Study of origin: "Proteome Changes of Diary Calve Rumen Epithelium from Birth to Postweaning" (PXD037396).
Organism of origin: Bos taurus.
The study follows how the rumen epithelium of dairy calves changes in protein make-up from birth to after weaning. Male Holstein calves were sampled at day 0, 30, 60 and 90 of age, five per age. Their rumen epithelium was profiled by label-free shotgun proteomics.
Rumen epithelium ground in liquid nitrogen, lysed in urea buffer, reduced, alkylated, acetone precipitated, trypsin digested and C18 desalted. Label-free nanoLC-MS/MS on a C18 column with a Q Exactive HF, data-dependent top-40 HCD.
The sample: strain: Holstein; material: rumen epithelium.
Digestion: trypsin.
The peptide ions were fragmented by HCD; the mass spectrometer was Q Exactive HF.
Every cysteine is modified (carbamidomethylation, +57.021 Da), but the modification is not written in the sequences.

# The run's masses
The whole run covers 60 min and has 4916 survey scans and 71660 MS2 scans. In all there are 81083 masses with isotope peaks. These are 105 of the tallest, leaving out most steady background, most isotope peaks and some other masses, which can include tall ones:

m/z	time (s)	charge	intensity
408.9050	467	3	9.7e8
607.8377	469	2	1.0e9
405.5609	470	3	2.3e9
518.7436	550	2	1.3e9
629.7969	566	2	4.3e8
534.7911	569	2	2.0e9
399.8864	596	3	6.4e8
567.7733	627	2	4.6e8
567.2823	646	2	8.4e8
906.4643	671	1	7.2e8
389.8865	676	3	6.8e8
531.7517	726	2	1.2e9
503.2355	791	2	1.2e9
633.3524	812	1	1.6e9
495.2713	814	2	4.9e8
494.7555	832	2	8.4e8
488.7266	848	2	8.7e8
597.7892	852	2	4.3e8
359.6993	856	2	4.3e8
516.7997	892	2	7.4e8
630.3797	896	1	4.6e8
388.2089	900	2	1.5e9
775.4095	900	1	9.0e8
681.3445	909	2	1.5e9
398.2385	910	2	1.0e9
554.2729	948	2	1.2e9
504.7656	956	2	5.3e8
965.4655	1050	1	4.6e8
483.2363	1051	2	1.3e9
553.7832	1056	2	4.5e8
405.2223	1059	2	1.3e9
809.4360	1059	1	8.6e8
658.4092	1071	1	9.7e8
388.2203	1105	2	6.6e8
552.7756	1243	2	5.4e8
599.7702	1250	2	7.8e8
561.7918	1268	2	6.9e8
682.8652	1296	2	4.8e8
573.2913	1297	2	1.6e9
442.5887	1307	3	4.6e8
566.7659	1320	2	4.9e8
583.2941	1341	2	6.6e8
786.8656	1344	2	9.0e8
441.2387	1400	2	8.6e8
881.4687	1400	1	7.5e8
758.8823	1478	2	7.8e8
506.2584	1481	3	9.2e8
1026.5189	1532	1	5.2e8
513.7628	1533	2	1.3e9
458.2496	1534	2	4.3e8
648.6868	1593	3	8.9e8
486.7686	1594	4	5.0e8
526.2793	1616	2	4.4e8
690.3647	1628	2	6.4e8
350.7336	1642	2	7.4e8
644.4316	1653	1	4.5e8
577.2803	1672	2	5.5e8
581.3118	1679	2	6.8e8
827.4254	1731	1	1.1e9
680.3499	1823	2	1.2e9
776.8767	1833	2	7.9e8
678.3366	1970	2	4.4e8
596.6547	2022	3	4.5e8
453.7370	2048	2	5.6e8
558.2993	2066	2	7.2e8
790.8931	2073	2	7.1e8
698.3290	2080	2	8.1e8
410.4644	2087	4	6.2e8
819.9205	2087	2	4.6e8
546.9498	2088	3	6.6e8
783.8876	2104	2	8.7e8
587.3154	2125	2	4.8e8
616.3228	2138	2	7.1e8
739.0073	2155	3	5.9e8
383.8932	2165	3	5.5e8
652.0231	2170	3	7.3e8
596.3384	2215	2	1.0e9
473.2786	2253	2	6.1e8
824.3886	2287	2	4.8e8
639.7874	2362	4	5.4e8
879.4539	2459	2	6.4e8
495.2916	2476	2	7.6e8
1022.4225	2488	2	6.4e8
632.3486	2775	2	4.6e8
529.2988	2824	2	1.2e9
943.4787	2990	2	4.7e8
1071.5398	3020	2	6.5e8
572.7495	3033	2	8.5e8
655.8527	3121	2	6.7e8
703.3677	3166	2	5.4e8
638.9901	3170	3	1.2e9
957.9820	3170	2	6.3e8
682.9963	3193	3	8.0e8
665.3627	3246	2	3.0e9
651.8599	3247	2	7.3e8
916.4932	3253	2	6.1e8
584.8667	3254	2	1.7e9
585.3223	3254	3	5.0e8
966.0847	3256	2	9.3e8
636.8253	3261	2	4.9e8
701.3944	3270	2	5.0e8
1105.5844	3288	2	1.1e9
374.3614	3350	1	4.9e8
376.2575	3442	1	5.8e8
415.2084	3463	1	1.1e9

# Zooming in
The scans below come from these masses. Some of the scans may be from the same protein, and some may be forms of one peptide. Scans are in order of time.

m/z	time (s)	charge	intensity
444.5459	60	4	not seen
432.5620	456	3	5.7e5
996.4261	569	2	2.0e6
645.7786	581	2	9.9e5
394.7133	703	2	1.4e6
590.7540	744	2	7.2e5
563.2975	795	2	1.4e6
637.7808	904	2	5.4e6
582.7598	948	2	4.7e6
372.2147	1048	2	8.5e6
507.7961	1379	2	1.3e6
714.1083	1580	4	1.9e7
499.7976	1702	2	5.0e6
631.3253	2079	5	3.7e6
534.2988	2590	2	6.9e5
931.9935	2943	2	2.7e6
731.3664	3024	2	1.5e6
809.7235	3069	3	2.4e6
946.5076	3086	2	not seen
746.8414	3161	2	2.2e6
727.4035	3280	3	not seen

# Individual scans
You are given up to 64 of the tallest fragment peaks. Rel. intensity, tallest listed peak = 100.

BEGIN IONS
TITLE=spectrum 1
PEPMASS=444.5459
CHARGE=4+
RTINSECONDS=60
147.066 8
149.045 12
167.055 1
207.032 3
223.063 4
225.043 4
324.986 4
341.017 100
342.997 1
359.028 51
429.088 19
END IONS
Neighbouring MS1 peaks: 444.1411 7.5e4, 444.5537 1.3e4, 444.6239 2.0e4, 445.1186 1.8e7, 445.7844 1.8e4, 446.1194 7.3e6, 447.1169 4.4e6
Rank 1: no confident match

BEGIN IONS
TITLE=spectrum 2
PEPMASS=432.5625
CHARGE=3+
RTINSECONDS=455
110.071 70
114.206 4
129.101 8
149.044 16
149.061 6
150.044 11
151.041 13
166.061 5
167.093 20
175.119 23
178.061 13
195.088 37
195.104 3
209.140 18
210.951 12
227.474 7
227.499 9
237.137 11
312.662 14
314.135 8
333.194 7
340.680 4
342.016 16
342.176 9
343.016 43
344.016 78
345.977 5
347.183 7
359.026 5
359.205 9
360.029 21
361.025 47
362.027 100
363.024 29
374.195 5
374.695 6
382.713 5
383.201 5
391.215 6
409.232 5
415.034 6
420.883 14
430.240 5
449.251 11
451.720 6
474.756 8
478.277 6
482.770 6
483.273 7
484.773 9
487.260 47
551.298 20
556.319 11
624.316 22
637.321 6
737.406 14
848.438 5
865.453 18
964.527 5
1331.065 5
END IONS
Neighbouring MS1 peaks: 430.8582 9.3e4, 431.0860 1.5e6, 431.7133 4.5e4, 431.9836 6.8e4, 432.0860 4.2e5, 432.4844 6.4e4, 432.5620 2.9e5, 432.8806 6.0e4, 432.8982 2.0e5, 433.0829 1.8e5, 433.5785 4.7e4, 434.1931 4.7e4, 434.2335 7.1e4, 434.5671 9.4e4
Rank 1: GHHVQLHGAPSR
Probability correct: 99%
Could also be: nothing close
Fragment annotation: 110.071 = immonium H | 487.260 = y(5) | 195.088 = b(2) | 175.119 = y(1) | 624.316 = y(6) | 167.093 = a(2) | 551.298 = y(10)²⁺ | 865.453 = y(8) | 312.662 = y(6)²⁺ | 737.406 = y(7) | 359.205 = y(3) | 342.176 = y(3)-NH3 | 314.135 = b(3)-H2O | 483.273 = y(9)²⁺+i | 478.277 = internal HVQL | 482.770 = y(9)²⁺ | 964.527 = y(9) | 374.195 = internal HHV | 848.438 = b(8)-H2O | 430.240 = y(4)

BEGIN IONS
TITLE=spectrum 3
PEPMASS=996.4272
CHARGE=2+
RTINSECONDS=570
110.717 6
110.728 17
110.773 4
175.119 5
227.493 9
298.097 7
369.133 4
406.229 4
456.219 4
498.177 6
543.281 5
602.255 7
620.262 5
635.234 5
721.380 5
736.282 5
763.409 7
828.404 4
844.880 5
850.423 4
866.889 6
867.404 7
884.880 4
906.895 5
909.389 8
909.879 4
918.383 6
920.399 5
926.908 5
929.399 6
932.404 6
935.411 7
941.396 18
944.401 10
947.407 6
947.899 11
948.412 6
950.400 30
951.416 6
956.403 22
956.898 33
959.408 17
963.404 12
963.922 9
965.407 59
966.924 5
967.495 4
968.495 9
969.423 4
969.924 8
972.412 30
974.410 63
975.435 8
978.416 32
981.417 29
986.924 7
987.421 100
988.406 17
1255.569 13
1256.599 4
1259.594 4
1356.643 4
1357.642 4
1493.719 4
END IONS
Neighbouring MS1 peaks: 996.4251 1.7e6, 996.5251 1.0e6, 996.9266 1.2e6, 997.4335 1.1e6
Rank 1: CHAEHTPEEEIDHTGTK at M+1
Probability correct: 80%
Could also be: nothing close
Fragment annotation: 987.421 = precursor-NH3²⁺ | 1255.569 = y(11) | 986.924 = precursor-H2O²⁺ | 298.097 = b(2) | 498.177 = b(4) | 736.282 = b(6) | 635.234 = b(5) | 543.281 = y(5) | 906.895 = y(16)-H2O²⁺ | 369.133 = b(3) | 406.229 = y(4) | 1357.642 = y(12)+i | 1356.643 = y(12)

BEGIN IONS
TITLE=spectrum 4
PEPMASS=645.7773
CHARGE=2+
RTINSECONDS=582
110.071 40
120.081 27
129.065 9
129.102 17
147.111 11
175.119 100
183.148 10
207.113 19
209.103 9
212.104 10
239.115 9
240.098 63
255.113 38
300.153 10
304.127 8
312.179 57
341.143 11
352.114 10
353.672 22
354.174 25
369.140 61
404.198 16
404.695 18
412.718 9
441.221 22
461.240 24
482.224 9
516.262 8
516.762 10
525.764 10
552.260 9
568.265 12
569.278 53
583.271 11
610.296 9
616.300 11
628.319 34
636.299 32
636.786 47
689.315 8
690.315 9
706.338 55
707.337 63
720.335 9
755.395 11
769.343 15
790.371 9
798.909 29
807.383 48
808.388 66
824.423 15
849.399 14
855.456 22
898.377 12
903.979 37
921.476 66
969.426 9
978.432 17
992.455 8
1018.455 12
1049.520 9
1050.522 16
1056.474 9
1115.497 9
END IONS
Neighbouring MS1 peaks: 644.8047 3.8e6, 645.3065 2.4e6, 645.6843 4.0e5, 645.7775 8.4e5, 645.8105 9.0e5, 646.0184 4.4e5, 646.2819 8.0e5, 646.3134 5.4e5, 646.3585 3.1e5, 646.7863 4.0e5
Rank 1: FSSAETTEM(+15.99)SGK
Probability correct: 90%
Could also be: nothing close
Fragment annotation: 636.786 = precursor-H2O²⁺ | 120.081 = immonium F | 207.113 = a(2) | 129.102 = y(1)-H2O | 769.343 = y(7) | 898.377 = y(8) | 147.111 = y(1) | 969.426 = y(9) | 992.455 = y(10)-CH4SO | 304.127 = b(3)-H2O

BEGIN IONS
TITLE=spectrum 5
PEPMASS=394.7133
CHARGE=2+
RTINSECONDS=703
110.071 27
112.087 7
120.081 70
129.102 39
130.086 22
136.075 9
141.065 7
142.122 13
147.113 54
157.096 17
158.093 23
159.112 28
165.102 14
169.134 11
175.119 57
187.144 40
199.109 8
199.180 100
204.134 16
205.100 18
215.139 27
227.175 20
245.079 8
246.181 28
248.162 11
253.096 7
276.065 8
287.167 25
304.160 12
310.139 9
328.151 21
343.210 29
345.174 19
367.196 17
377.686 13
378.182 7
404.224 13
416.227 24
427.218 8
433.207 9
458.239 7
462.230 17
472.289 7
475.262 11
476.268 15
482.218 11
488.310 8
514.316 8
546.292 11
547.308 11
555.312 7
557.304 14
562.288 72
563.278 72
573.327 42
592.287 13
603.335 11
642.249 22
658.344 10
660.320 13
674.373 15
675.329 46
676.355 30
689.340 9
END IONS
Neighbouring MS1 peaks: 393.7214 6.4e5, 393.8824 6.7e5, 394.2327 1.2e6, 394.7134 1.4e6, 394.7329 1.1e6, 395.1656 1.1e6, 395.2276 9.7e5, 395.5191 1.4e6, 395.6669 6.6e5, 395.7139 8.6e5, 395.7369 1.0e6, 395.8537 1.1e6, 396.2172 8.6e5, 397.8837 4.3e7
Rank 1: NADELVK
Probability correct: 90%
Could also be: nothing close
Fragment annotation: 147.113 = y(1) | 129.102 = y(1)-H2O | 246.181 = y(2) | 158.093 = a(2) | 130.086 = y(1)-NH3 | 674.373 = y(6) | 603.335 = y(5) | 488.310 = y(4)

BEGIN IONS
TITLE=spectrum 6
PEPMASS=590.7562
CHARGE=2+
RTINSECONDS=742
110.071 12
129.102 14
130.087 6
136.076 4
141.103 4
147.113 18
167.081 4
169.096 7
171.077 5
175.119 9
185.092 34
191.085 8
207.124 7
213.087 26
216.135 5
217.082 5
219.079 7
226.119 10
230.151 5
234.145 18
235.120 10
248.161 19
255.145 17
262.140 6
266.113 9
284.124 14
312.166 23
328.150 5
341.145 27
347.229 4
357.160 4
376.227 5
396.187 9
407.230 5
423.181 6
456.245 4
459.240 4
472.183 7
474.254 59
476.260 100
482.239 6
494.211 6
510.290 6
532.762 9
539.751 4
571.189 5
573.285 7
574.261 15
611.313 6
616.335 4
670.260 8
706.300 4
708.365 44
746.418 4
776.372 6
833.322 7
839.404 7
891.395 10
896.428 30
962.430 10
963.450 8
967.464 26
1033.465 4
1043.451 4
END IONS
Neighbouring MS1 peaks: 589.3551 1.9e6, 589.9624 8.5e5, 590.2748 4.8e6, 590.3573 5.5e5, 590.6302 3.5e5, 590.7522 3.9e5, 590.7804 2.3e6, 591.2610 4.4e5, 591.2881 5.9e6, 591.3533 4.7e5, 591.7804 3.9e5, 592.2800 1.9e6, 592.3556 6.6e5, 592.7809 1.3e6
Rank 1: M(+15.99)AADCAQELR
Probability correct: 90%
Could also be: nothing close
Fragment annotation: 341.145 = b(4)-CH4SO | 962.430 = y(8) | 226.119 = b(3)-CH4SO | 891.395 = y(7) | 175.119 = y(1) | 191.085 = a(2) | 219.079 = b(2) | 776.372 = y(6) | 1033.465 = y(9) | 616.335 = y(5)

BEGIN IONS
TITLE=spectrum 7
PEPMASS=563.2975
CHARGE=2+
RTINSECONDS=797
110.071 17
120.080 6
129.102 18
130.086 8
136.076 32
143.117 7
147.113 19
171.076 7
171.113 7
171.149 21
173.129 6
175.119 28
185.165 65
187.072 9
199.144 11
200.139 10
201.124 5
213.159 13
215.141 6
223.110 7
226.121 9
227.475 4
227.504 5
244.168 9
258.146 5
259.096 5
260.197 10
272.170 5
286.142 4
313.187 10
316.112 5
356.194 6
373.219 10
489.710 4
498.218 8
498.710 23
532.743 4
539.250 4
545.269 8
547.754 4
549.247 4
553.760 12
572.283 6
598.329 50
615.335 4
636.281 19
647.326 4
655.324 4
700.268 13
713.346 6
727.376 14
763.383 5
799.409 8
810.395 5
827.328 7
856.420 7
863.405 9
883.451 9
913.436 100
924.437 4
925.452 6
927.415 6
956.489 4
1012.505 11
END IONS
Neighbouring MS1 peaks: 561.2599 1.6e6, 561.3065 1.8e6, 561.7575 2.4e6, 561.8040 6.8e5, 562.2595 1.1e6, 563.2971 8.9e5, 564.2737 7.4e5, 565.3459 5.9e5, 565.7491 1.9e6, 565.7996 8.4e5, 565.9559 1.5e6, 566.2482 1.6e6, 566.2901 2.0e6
Rank 1: LVGEEPQPTR
Probability correct: 99%
Could also be: nothing close
Fragment annotation: 913.436 = y(8) | 185.165 = a(2) | 598.329 = y(5) | 175.119 = y(1) | 727.376 = y(6) | 213.159 = b(2) | 1012.505 = y(9) | 373.219 = y(3) | 856.420 = y(7) | 356.194 = y(3)-NH3 | 316.112 = internal GEE | 286.142 = internal VGE

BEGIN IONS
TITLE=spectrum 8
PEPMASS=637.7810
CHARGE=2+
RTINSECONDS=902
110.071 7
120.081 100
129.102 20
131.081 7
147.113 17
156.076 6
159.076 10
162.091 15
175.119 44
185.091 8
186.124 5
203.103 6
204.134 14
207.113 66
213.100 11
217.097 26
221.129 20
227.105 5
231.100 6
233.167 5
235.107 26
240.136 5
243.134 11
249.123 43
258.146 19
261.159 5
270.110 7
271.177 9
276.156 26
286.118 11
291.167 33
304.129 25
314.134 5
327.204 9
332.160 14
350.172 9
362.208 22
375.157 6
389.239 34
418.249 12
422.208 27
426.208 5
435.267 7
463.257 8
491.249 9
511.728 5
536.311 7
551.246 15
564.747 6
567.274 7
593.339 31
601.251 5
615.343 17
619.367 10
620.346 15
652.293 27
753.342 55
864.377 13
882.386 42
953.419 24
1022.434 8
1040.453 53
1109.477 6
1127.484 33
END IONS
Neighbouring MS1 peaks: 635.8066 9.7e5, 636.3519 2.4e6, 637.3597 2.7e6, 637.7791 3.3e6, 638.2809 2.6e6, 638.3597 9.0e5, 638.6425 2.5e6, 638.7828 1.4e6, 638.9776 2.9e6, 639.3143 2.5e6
Against scan 4, this peptide measures about 15.99 Da lighter. The peaks in common include scan 4's y(1). Shifted by that mass: scan 4's y(7) to 753.342, y(8) to 882.386, y(9) to 953.419.
Rank 1: FSSAETTEMSGK
Probability correct: 99%
Could also be: nothing close
Fragment annotation: 120.081 = immonium F | 207.113 = a(2) | 753.342 = y(7) | 1040.453 = y(10) | 882.386 = y(8) | 291.167 = y(3) | 1127.484 = y(11) | 422.208 = y(4) | 652.293 = y(6) | 235.107 = b(2) | 217.097 = b(2)-H2O | 304.129 = b(3)-H2O | 953.419 = y(9) | 129.102 = y(1)-H2O | 147.113 = y(1) | 551.246 = y(5) | 204.134 = y(2) | 864.377 = y(8)-H2O | 159.076 = internal SA | 1022.434 = y(10)-H2O | 185.091 = internal TT-H2O | 131.081 = internal SA-CO | 1109.477 = y(11)-H2O | 203.103 = internal TT | 511.728 = y(10)-H2O²⁺ | 186.124 = y(2)-H2O

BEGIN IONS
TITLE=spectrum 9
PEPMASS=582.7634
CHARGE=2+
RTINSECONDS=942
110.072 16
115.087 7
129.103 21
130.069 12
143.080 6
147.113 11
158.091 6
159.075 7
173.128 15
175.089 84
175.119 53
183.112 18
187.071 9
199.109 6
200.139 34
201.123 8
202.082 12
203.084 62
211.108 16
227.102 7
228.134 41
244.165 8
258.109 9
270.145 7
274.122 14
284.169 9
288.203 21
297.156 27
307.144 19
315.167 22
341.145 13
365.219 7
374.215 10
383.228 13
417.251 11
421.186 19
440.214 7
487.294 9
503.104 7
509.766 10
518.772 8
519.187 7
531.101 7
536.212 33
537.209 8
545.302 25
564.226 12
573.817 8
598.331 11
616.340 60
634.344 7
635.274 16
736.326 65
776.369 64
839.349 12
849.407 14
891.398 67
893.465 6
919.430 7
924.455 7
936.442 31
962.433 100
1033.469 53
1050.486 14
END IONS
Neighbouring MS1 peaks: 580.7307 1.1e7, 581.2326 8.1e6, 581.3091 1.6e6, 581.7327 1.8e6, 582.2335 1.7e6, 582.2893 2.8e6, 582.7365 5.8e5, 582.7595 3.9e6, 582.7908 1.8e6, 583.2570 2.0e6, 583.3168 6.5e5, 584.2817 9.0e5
Compared with scan 6, this peptide measures about 15.99 Da lighter. Recurring here: that scan's y(1), y(5), y(6), y(7), y(8) and y(9).
Rank 1: MAADCAQELR
Probability correct: 99%
Could also be: nothing close
Fragment annotation: 962.433 = y(8) | 175.089 = a(2) | 891.398 = y(7) | 776.369 = y(6) | 203.084 = b(2) | 616.340 = y(5) | 1033.469 = y(9) | 175.119 = y(1) | 545.302 = y(4) | 288.203 = y(2) | 274.122 = b(3) | 598.331 = y(5)-H2O | 258.109 = internal QE | 187.071 = internal AD | 115.087 = internal AA-CO | 159.075 = internal AD-CO | 143.080 = internal AA | 158.091 = y(1)-NH3
Apparently also in the isolation window: INSITVDNCK, 2+, precursor 582.29. Ions: 147.113 = y(1) | 228.134 = b(2) | 307.144 = y(2) | 315.167 = b(3) | 421.186 = y(3) | 536.212 = y(4) | 736.326 = y(6) | 849.407 = y(7) | 936.442 = y(8) | 1050.486 = y(9)

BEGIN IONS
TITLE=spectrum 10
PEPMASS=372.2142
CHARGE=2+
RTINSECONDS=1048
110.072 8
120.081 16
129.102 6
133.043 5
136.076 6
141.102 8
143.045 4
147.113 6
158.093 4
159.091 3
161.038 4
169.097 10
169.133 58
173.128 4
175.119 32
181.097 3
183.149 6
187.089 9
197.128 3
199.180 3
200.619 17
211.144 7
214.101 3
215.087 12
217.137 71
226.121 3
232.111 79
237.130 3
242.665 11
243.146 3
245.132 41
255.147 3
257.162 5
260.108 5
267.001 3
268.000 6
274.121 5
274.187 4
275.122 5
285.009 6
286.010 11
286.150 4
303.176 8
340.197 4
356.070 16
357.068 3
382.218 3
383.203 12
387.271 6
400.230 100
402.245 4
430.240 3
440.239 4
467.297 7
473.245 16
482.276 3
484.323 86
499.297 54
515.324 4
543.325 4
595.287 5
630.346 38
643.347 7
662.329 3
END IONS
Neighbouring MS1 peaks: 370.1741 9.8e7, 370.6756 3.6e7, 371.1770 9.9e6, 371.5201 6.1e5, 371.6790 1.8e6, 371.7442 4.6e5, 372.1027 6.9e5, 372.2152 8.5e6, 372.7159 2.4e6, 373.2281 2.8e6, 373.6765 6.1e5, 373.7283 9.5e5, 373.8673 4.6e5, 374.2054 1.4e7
Rank 1: LMVPAGR
Probability correct: 98%
Could also be: nothing close
Fragment annotation: 400.230 = y(4) | 217.137 = a(2) | 169.133 = internal VP-CO | 499.297 = y(5) | 245.132 = b(2) | 175.119 = y(1) | 200.619 = y(4)²⁺ | 383.203 = y(4)-NH3 | 169.097 = internal PA | 303.176 = y(3) | 141.102 = internal PA-CO | 286.150 = y(3)-NH3 | 158.093 = y(1)-NH3 | 197.128 = internal VP | 382.218 = y(4)-H2O | 482.276 = y(5)-NH3

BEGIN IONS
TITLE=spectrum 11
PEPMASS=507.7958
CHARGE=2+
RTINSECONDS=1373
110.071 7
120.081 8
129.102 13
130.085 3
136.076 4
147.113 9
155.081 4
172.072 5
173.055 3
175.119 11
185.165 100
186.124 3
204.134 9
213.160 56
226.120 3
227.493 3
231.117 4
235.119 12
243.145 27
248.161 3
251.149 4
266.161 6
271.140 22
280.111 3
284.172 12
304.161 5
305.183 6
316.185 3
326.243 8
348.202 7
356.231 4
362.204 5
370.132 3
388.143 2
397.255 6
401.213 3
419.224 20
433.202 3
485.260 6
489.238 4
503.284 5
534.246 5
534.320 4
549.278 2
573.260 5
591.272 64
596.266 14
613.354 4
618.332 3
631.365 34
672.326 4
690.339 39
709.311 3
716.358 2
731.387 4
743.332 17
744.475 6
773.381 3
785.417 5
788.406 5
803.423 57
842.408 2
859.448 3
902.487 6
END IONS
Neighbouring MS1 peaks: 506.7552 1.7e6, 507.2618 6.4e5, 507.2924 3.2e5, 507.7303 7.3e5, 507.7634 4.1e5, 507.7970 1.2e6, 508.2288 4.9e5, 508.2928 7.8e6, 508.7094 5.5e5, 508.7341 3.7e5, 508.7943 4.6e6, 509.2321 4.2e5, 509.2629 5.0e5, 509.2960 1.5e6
Rank 1: NKLFDHLK
Probability correct: 45%
Could also be: nothing close
Fragment annotation: 243.145 = b(2) | 129.102 = y(1)-H2O | 147.113 = y(1) | 120.081 = immonium F | 110.071 = immonium H | 397.255 = y(3) | 356.231 = b(3) | 226.120 = b(2)-NH3 | 618.332 = b(5) | 130.085 = y(1)-NH3

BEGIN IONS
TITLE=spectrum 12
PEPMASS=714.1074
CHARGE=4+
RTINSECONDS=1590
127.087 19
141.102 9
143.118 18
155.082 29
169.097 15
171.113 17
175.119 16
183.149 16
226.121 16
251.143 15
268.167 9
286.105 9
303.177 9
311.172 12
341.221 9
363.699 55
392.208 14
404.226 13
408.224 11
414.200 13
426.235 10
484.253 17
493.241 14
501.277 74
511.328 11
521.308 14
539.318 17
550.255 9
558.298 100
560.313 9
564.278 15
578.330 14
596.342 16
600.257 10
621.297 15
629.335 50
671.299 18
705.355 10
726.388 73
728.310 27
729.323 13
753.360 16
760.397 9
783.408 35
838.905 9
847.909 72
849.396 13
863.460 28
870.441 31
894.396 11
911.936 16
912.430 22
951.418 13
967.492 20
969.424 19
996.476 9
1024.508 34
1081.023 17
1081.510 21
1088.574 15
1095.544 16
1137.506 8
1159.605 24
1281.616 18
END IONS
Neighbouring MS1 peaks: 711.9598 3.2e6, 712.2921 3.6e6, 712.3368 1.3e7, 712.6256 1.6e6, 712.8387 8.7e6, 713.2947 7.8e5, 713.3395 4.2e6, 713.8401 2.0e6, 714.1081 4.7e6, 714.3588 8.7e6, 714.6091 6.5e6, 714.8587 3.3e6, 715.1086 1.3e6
Rank 1: ILGGFASGQKETTPPSDSLPSLPEPDGR
Probability correct: 60%
Could also be: nothing close
Fragment annotation: 783.408 = y(7) | 870.441 = y(8) | 967.492 = y(9) | 484.253 = y(9)²⁺ | 175.119 = y(1) | 1095.544 = y(21)-H2O²⁺ | 1088.574 = b(11) | 392.208 = y(7)²⁺ | 341.221 = b(4)

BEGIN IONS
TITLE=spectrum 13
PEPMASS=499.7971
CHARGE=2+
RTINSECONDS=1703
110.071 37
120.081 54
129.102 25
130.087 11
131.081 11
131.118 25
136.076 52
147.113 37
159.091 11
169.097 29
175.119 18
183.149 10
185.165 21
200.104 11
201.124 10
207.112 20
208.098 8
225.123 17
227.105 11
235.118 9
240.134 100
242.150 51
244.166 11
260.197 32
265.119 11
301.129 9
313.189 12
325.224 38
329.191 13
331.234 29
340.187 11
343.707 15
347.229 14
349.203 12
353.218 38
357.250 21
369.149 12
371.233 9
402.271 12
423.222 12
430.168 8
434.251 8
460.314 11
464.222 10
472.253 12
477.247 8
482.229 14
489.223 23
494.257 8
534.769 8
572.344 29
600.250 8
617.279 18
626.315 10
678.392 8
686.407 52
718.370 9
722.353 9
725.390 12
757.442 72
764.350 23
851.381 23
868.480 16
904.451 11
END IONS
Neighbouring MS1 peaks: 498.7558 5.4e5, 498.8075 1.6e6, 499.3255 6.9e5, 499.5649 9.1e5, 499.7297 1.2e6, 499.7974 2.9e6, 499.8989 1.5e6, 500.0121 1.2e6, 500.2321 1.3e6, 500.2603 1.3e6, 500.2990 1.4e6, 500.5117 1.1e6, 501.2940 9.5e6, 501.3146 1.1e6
Rank 1: LQAPELTVK
Probability correct: 99%
Could also be: nothing close
Fragment annotation: 757.442 = y(7) | 686.407 = y(6) | 242.150 = b(2) | 147.113 = y(1) | 129.102 = y(1)-H2O | 225.123 = b(2)-NH3 | 868.480 = y(8)-NH3 | 343.707 = y(6)²⁺ | 347.229 = y(3) | 313.189 = b(3) | 460.314 = y(4) | 340.187 = internal PEL | 130.087 = y(1)-NH3 | 434.251 = y(8)-H2O²⁺

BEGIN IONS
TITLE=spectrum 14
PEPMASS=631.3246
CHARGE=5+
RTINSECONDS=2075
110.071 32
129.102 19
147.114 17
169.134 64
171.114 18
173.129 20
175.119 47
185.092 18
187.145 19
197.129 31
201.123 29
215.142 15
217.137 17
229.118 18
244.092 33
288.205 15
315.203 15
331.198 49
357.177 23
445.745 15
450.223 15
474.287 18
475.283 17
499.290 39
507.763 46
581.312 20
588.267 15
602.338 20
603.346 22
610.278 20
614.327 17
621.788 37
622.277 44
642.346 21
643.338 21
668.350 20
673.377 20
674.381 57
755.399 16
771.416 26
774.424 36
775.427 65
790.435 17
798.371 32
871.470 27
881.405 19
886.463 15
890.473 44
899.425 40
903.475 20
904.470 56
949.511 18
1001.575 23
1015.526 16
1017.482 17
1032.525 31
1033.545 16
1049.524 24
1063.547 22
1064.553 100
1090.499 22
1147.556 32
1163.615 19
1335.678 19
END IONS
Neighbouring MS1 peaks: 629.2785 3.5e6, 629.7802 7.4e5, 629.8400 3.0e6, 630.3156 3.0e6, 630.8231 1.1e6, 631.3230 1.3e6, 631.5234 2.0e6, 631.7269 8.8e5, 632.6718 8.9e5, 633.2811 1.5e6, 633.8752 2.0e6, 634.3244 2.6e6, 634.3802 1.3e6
Rank 1: RPSLNDDTLNEGVGLVHPSTTAEHIPSPAK
Probability correct: 90%
Could also be: nothing close
Fragment annotation: 899.425 = b(8) | 499.290 = y(5) | 798.371 = b(7) | 110.071 = immonium H | 201.123 = y(2)-NH3 | 871.470 = y(17)²⁺ | 357.177 = internal LNE | 668.350 = y(13)²⁺ | 581.312 = y(17)³⁺ | 129.102 = y(1)-H2O | 1335.678 = y(13) | 881.405 = b(8)-H2O | 949.511 = y(9) | 147.114 = y(1) | 614.327 = y(18)³⁺ | 1033.545 = y(10)-NH3 | 315.203 = y(3) | 450.223 = b(8)²⁺

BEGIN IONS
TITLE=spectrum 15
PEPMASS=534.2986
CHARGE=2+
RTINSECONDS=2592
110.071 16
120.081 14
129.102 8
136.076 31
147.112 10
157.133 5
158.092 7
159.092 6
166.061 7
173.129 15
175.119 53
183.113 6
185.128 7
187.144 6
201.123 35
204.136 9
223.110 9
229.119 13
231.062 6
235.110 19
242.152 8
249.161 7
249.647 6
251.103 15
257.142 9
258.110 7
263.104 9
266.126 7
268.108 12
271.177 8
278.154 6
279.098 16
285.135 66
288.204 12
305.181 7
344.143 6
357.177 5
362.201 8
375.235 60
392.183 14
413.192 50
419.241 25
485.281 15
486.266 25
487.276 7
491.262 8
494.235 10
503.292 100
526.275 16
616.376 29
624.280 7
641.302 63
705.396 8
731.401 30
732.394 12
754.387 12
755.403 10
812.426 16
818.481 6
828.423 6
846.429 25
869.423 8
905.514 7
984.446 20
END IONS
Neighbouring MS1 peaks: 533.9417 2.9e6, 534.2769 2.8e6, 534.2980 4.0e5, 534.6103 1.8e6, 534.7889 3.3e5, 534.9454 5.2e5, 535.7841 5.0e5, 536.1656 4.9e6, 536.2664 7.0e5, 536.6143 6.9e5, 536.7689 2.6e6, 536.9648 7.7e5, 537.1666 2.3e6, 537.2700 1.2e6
Rank 1: AAIGFFVTGGK
Probability correct: 90%
Could also be: nothing close
Fragment annotation: 812.426 = y(8) | 120.081 = immonium F | 147.112 = y(1) | 755.403 = y(7) | 204.136 = y(2) | 129.102 = y(1)-H2O | 362.201 = y(4)

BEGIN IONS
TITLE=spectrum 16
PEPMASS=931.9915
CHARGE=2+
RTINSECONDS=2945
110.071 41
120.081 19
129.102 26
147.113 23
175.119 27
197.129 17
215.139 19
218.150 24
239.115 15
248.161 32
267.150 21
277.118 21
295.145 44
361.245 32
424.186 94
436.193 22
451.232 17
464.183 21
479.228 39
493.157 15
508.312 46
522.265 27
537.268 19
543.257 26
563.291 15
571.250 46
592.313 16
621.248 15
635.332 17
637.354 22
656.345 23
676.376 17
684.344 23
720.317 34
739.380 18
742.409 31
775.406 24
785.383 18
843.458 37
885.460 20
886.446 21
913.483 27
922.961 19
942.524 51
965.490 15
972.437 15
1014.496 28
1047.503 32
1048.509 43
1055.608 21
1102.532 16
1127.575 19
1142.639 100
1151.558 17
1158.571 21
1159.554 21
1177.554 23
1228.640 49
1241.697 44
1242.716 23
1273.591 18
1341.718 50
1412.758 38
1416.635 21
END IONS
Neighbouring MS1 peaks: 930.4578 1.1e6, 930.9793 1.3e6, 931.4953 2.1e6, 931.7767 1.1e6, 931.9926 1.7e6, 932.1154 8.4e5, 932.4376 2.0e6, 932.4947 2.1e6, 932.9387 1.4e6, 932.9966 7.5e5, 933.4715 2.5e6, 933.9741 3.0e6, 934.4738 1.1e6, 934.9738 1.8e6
Rank 1: ALEHALTLEHIMDLTR
Probability correct: 99%
Could also be: nothing close
Fragment annotation: 1341.718 = y(11) | 1228.640 = y(10) | 110.071 = immonium H | 1412.758 = y(12) | 1014.496 = y(8) | 175.119 = y(1) | 522.265 = b(5) | 775.406 = y(13)²⁺ | 885.460 = y(7) | 1127.575 = y(9) | 451.232 = b(4)

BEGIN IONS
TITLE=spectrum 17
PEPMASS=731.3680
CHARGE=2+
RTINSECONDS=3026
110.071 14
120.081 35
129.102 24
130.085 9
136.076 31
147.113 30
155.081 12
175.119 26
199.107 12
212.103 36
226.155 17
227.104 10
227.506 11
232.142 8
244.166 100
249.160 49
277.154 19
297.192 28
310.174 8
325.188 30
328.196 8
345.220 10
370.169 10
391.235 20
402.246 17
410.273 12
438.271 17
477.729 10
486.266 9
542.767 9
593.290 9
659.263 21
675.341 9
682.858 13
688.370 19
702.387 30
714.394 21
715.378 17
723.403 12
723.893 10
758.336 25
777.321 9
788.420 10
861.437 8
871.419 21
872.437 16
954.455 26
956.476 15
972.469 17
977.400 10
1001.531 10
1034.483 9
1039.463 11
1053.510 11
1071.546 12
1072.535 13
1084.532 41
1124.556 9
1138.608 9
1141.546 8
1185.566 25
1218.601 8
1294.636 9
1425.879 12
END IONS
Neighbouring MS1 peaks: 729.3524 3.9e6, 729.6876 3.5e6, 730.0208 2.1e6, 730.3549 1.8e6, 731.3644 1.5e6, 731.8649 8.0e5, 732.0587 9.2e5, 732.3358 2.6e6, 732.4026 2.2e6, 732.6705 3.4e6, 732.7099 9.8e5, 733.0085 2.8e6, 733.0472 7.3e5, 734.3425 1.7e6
Rank 1: SMELNVLDSLNAR
Probability correct: 75%
Could also be: nothing close
Fragment annotation: 1084.532 = b(10)-H2O | 175.119 = y(1) | 788.420 = y(7) | 1001.531 = y(9) | 675.341 = y(6)

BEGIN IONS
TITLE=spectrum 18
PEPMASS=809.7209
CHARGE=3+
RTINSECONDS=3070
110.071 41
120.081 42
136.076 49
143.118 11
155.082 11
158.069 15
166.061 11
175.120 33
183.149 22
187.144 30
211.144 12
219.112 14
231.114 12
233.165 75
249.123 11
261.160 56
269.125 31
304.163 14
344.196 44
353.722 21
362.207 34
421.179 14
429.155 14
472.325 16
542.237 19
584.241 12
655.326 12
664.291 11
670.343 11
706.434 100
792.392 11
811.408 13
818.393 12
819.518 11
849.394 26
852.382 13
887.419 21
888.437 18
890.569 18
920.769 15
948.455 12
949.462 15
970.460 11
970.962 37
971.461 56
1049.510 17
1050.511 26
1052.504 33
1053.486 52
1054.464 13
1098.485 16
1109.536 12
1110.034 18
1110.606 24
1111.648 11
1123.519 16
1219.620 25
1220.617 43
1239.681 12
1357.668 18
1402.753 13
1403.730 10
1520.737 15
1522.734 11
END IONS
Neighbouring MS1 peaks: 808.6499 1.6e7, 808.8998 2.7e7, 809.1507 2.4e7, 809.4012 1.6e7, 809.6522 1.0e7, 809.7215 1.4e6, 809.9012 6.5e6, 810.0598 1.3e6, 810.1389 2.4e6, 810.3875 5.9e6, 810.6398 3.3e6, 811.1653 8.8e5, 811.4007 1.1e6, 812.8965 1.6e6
Rank 1: no confident match

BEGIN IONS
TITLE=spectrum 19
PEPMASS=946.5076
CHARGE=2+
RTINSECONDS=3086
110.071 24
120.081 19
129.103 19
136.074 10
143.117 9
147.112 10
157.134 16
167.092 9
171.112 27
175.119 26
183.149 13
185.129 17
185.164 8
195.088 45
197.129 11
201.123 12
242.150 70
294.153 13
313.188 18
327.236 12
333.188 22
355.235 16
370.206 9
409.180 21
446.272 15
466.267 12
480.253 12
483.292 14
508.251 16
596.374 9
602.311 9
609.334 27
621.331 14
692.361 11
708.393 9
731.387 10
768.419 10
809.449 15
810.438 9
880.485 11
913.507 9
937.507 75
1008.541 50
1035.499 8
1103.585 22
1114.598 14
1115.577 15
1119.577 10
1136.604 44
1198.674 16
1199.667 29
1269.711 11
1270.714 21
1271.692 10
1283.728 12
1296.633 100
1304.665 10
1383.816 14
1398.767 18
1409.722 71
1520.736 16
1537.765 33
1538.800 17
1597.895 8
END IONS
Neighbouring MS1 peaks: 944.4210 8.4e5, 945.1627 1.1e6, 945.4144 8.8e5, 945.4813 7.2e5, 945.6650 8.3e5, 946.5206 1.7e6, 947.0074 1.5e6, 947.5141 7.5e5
Rank 1: GIALQLCQAGATVYITGR
Probability correct: 99%
Could also be: nothing close
Fragment annotation: 1296.633 = y(12) | 937.507 = y(9) | 1409.722 = y(13) | 242.150 = b(3) | 1008.541 = y(10) | 1136.604 = y(11) | 1537.765 = y(14) | 609.334 = y(5) | 171.112 = b(2) | 175.119 = y(1) | 333.188 = y(3) | 313.188 = internal ALQ | 185.129 = internal IA | 355.235 = b(4) | 157.134 = internal IA-CO | 1520.736 = y(14)-NH3 | 446.272 = y(4) | 809.449 = y(7) | 483.292 = b(5) | 466.267 = b(5)-NH3 | 327.236 = a(4) | 201.123 = internal TV | 880.485 = y(8) | 136.074 = immonium Y | 1119.577 = y(11)-NH3 | 143.117 = a(2) | 596.374 = b(6)
Apparently also in the isolation window: GHVDVLAPTVQELAALEK, 2+, precursor 945.52. Ions: 147.112 = y(1) | 195.088 = b(2) | 294.153 = b(3) | 409.180 = b(4) | 508.251 = b(5) | 621.331 = b(6)

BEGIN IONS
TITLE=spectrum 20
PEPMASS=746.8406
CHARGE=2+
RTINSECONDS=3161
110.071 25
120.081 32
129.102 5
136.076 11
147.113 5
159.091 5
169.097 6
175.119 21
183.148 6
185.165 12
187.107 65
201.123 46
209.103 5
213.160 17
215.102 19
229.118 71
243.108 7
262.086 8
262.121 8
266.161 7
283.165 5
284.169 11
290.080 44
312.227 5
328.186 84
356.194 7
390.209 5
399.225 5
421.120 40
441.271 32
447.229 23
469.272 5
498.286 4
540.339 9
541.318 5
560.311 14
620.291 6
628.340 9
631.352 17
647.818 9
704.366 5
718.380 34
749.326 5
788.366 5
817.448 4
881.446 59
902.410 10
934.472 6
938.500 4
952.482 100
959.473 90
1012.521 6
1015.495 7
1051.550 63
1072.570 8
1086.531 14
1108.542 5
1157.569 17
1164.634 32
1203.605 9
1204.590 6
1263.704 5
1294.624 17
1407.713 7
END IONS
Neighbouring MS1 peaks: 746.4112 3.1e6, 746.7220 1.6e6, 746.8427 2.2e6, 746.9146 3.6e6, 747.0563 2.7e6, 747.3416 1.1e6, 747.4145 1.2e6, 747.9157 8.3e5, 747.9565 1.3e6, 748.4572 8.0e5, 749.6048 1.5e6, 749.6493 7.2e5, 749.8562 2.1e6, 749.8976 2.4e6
Rank 1: CEMIPIEWVCR
Probability correct: 99%
Could also be: nothing close
Fragment annotation: 959.473 = y(7) | 290.080 = b(2) | 421.120 = b(3) | 175.119 = y(1) | 1203.605 = y(9) | 1072.570 = y(8) | 262.086 = a(2) | 620.291 = y(4) | 749.326 = y(5) | 159.091 = immonium W
Apparently also in the isolation window: DIVLVAYSALGSQR, 2+, precursor 746.42. Ions: 229.118 = b(2) | 328.186 = b(3) | 390.209 = y(3) | 441.271 = b(4) | 447.229 = y(4) | 540.339 = b(5) | 560.311 = y(5) | 631.352 = y(6) | 718.380 = y(7) | 881.446 = y(8) | 952.482 = y(9) | 1051.550 = y(10) | 1164.634 = y(11) | 1263.704 = y(12)

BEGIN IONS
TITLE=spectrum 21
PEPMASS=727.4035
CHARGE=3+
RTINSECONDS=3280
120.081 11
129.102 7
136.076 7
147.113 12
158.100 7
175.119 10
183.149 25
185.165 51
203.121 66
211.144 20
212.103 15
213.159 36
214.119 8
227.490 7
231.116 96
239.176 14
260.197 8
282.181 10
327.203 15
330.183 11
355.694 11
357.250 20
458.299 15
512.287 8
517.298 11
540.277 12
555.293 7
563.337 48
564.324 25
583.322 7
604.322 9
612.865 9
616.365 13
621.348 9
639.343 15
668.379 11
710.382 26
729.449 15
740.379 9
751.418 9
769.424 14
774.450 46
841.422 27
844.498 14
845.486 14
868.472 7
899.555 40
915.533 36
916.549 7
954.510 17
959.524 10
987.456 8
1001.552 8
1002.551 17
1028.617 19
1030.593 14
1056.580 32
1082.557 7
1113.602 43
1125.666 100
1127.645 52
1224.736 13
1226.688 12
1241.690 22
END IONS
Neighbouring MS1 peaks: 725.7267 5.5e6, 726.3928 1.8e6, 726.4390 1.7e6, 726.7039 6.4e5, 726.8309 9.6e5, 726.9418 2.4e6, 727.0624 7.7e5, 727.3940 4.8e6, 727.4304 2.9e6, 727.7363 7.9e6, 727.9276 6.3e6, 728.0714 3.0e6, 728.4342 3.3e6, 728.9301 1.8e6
Rank 1: PTGGVGAVAMLIGPNAPLIFER
Probability correct: 99%
Could also be: nothing close
Fragment annotation: 774.450 = y(6) | 1113.602 = y(10) | 1056.580 = y(9) | 841.422 = b(10) | 710.382 = b(9) | 954.510 = b(11) | 327.203 = internal VGAV | 639.343 = b(8) | 845.486 = y(7) | 540.277 = b(7) | 1226.688 = y(11) | 120.081 = immonium F | 282.181 = internal APL | 175.119 = y(1) | 959.524 = y(8) | 214.119 = internal GGV

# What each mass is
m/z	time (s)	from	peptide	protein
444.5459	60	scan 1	unassigned	-
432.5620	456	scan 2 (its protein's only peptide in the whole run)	GHHVQLHGAPSR	FCSK (rests on one peptide)
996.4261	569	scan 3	CHAEHTPEEEIDHTGTK at M+1 (uncertain)	HSPA4L, if the peptide is right
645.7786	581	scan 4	FSSAETTEM(+15.99)SGK	DHRS1
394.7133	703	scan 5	NADELVK	-
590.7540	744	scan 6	M(+15.99)AADCAQELR	DHRS1
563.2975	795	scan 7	LVGEEPQPTR	ABCF2
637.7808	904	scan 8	FSSAETTEMSGK	DHRS1
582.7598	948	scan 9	MAADCAQELR	DHRS1
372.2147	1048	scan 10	LMVPAGR	DHRS1
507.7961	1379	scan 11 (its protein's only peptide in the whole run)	NKLFDHLK (only a guess)	DNAJC21, if the peptide is right (rests on one peptide)
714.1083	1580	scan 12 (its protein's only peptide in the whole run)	ILGGFASGQKETTPPSDSLPSLPEPDGR (uncertain)	TNK1, if the peptide is right (rests on one peptide)
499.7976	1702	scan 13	LQAPELTVK	SELENOH
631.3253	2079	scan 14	RPSLNDDTLNEGVGLVHPSTTAEHIPSPAK	HMGCS1
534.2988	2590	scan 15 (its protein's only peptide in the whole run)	AAIGFFVTGGK	FOCAD (rests on one peptide)
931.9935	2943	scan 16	ALEHALTLEHIMDLTR	DYNC1H1
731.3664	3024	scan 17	SMELNVLDSLNAR (uncertain)	AP3D1, if the peptide is right
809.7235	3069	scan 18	unassigned	-
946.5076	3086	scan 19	GIALQLCQAGATVYITGR	DHRS1
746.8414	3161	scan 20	CEMIPIEWVCR	PAICS
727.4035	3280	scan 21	PTGGVGAVAMLIGPNAPLIFER	HMGCS1

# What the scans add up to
- Scans 4, 6, 8, 9, 10 and 19: 4 peptides of Dehydrogenase/reductase (SDR family) member 1 (DHRS1, Q2KIS4). These scans cover residues 22-39, 137-143, 173-182 and 222-233 of its 312 residues.
- Scans 14 and 21: 2 peptides of Hydroxymethylglutaryl-CoA synthase (HMGCS1, F6RJG0). These scans cover residues 221-242 and 520-549 of its 571 residues.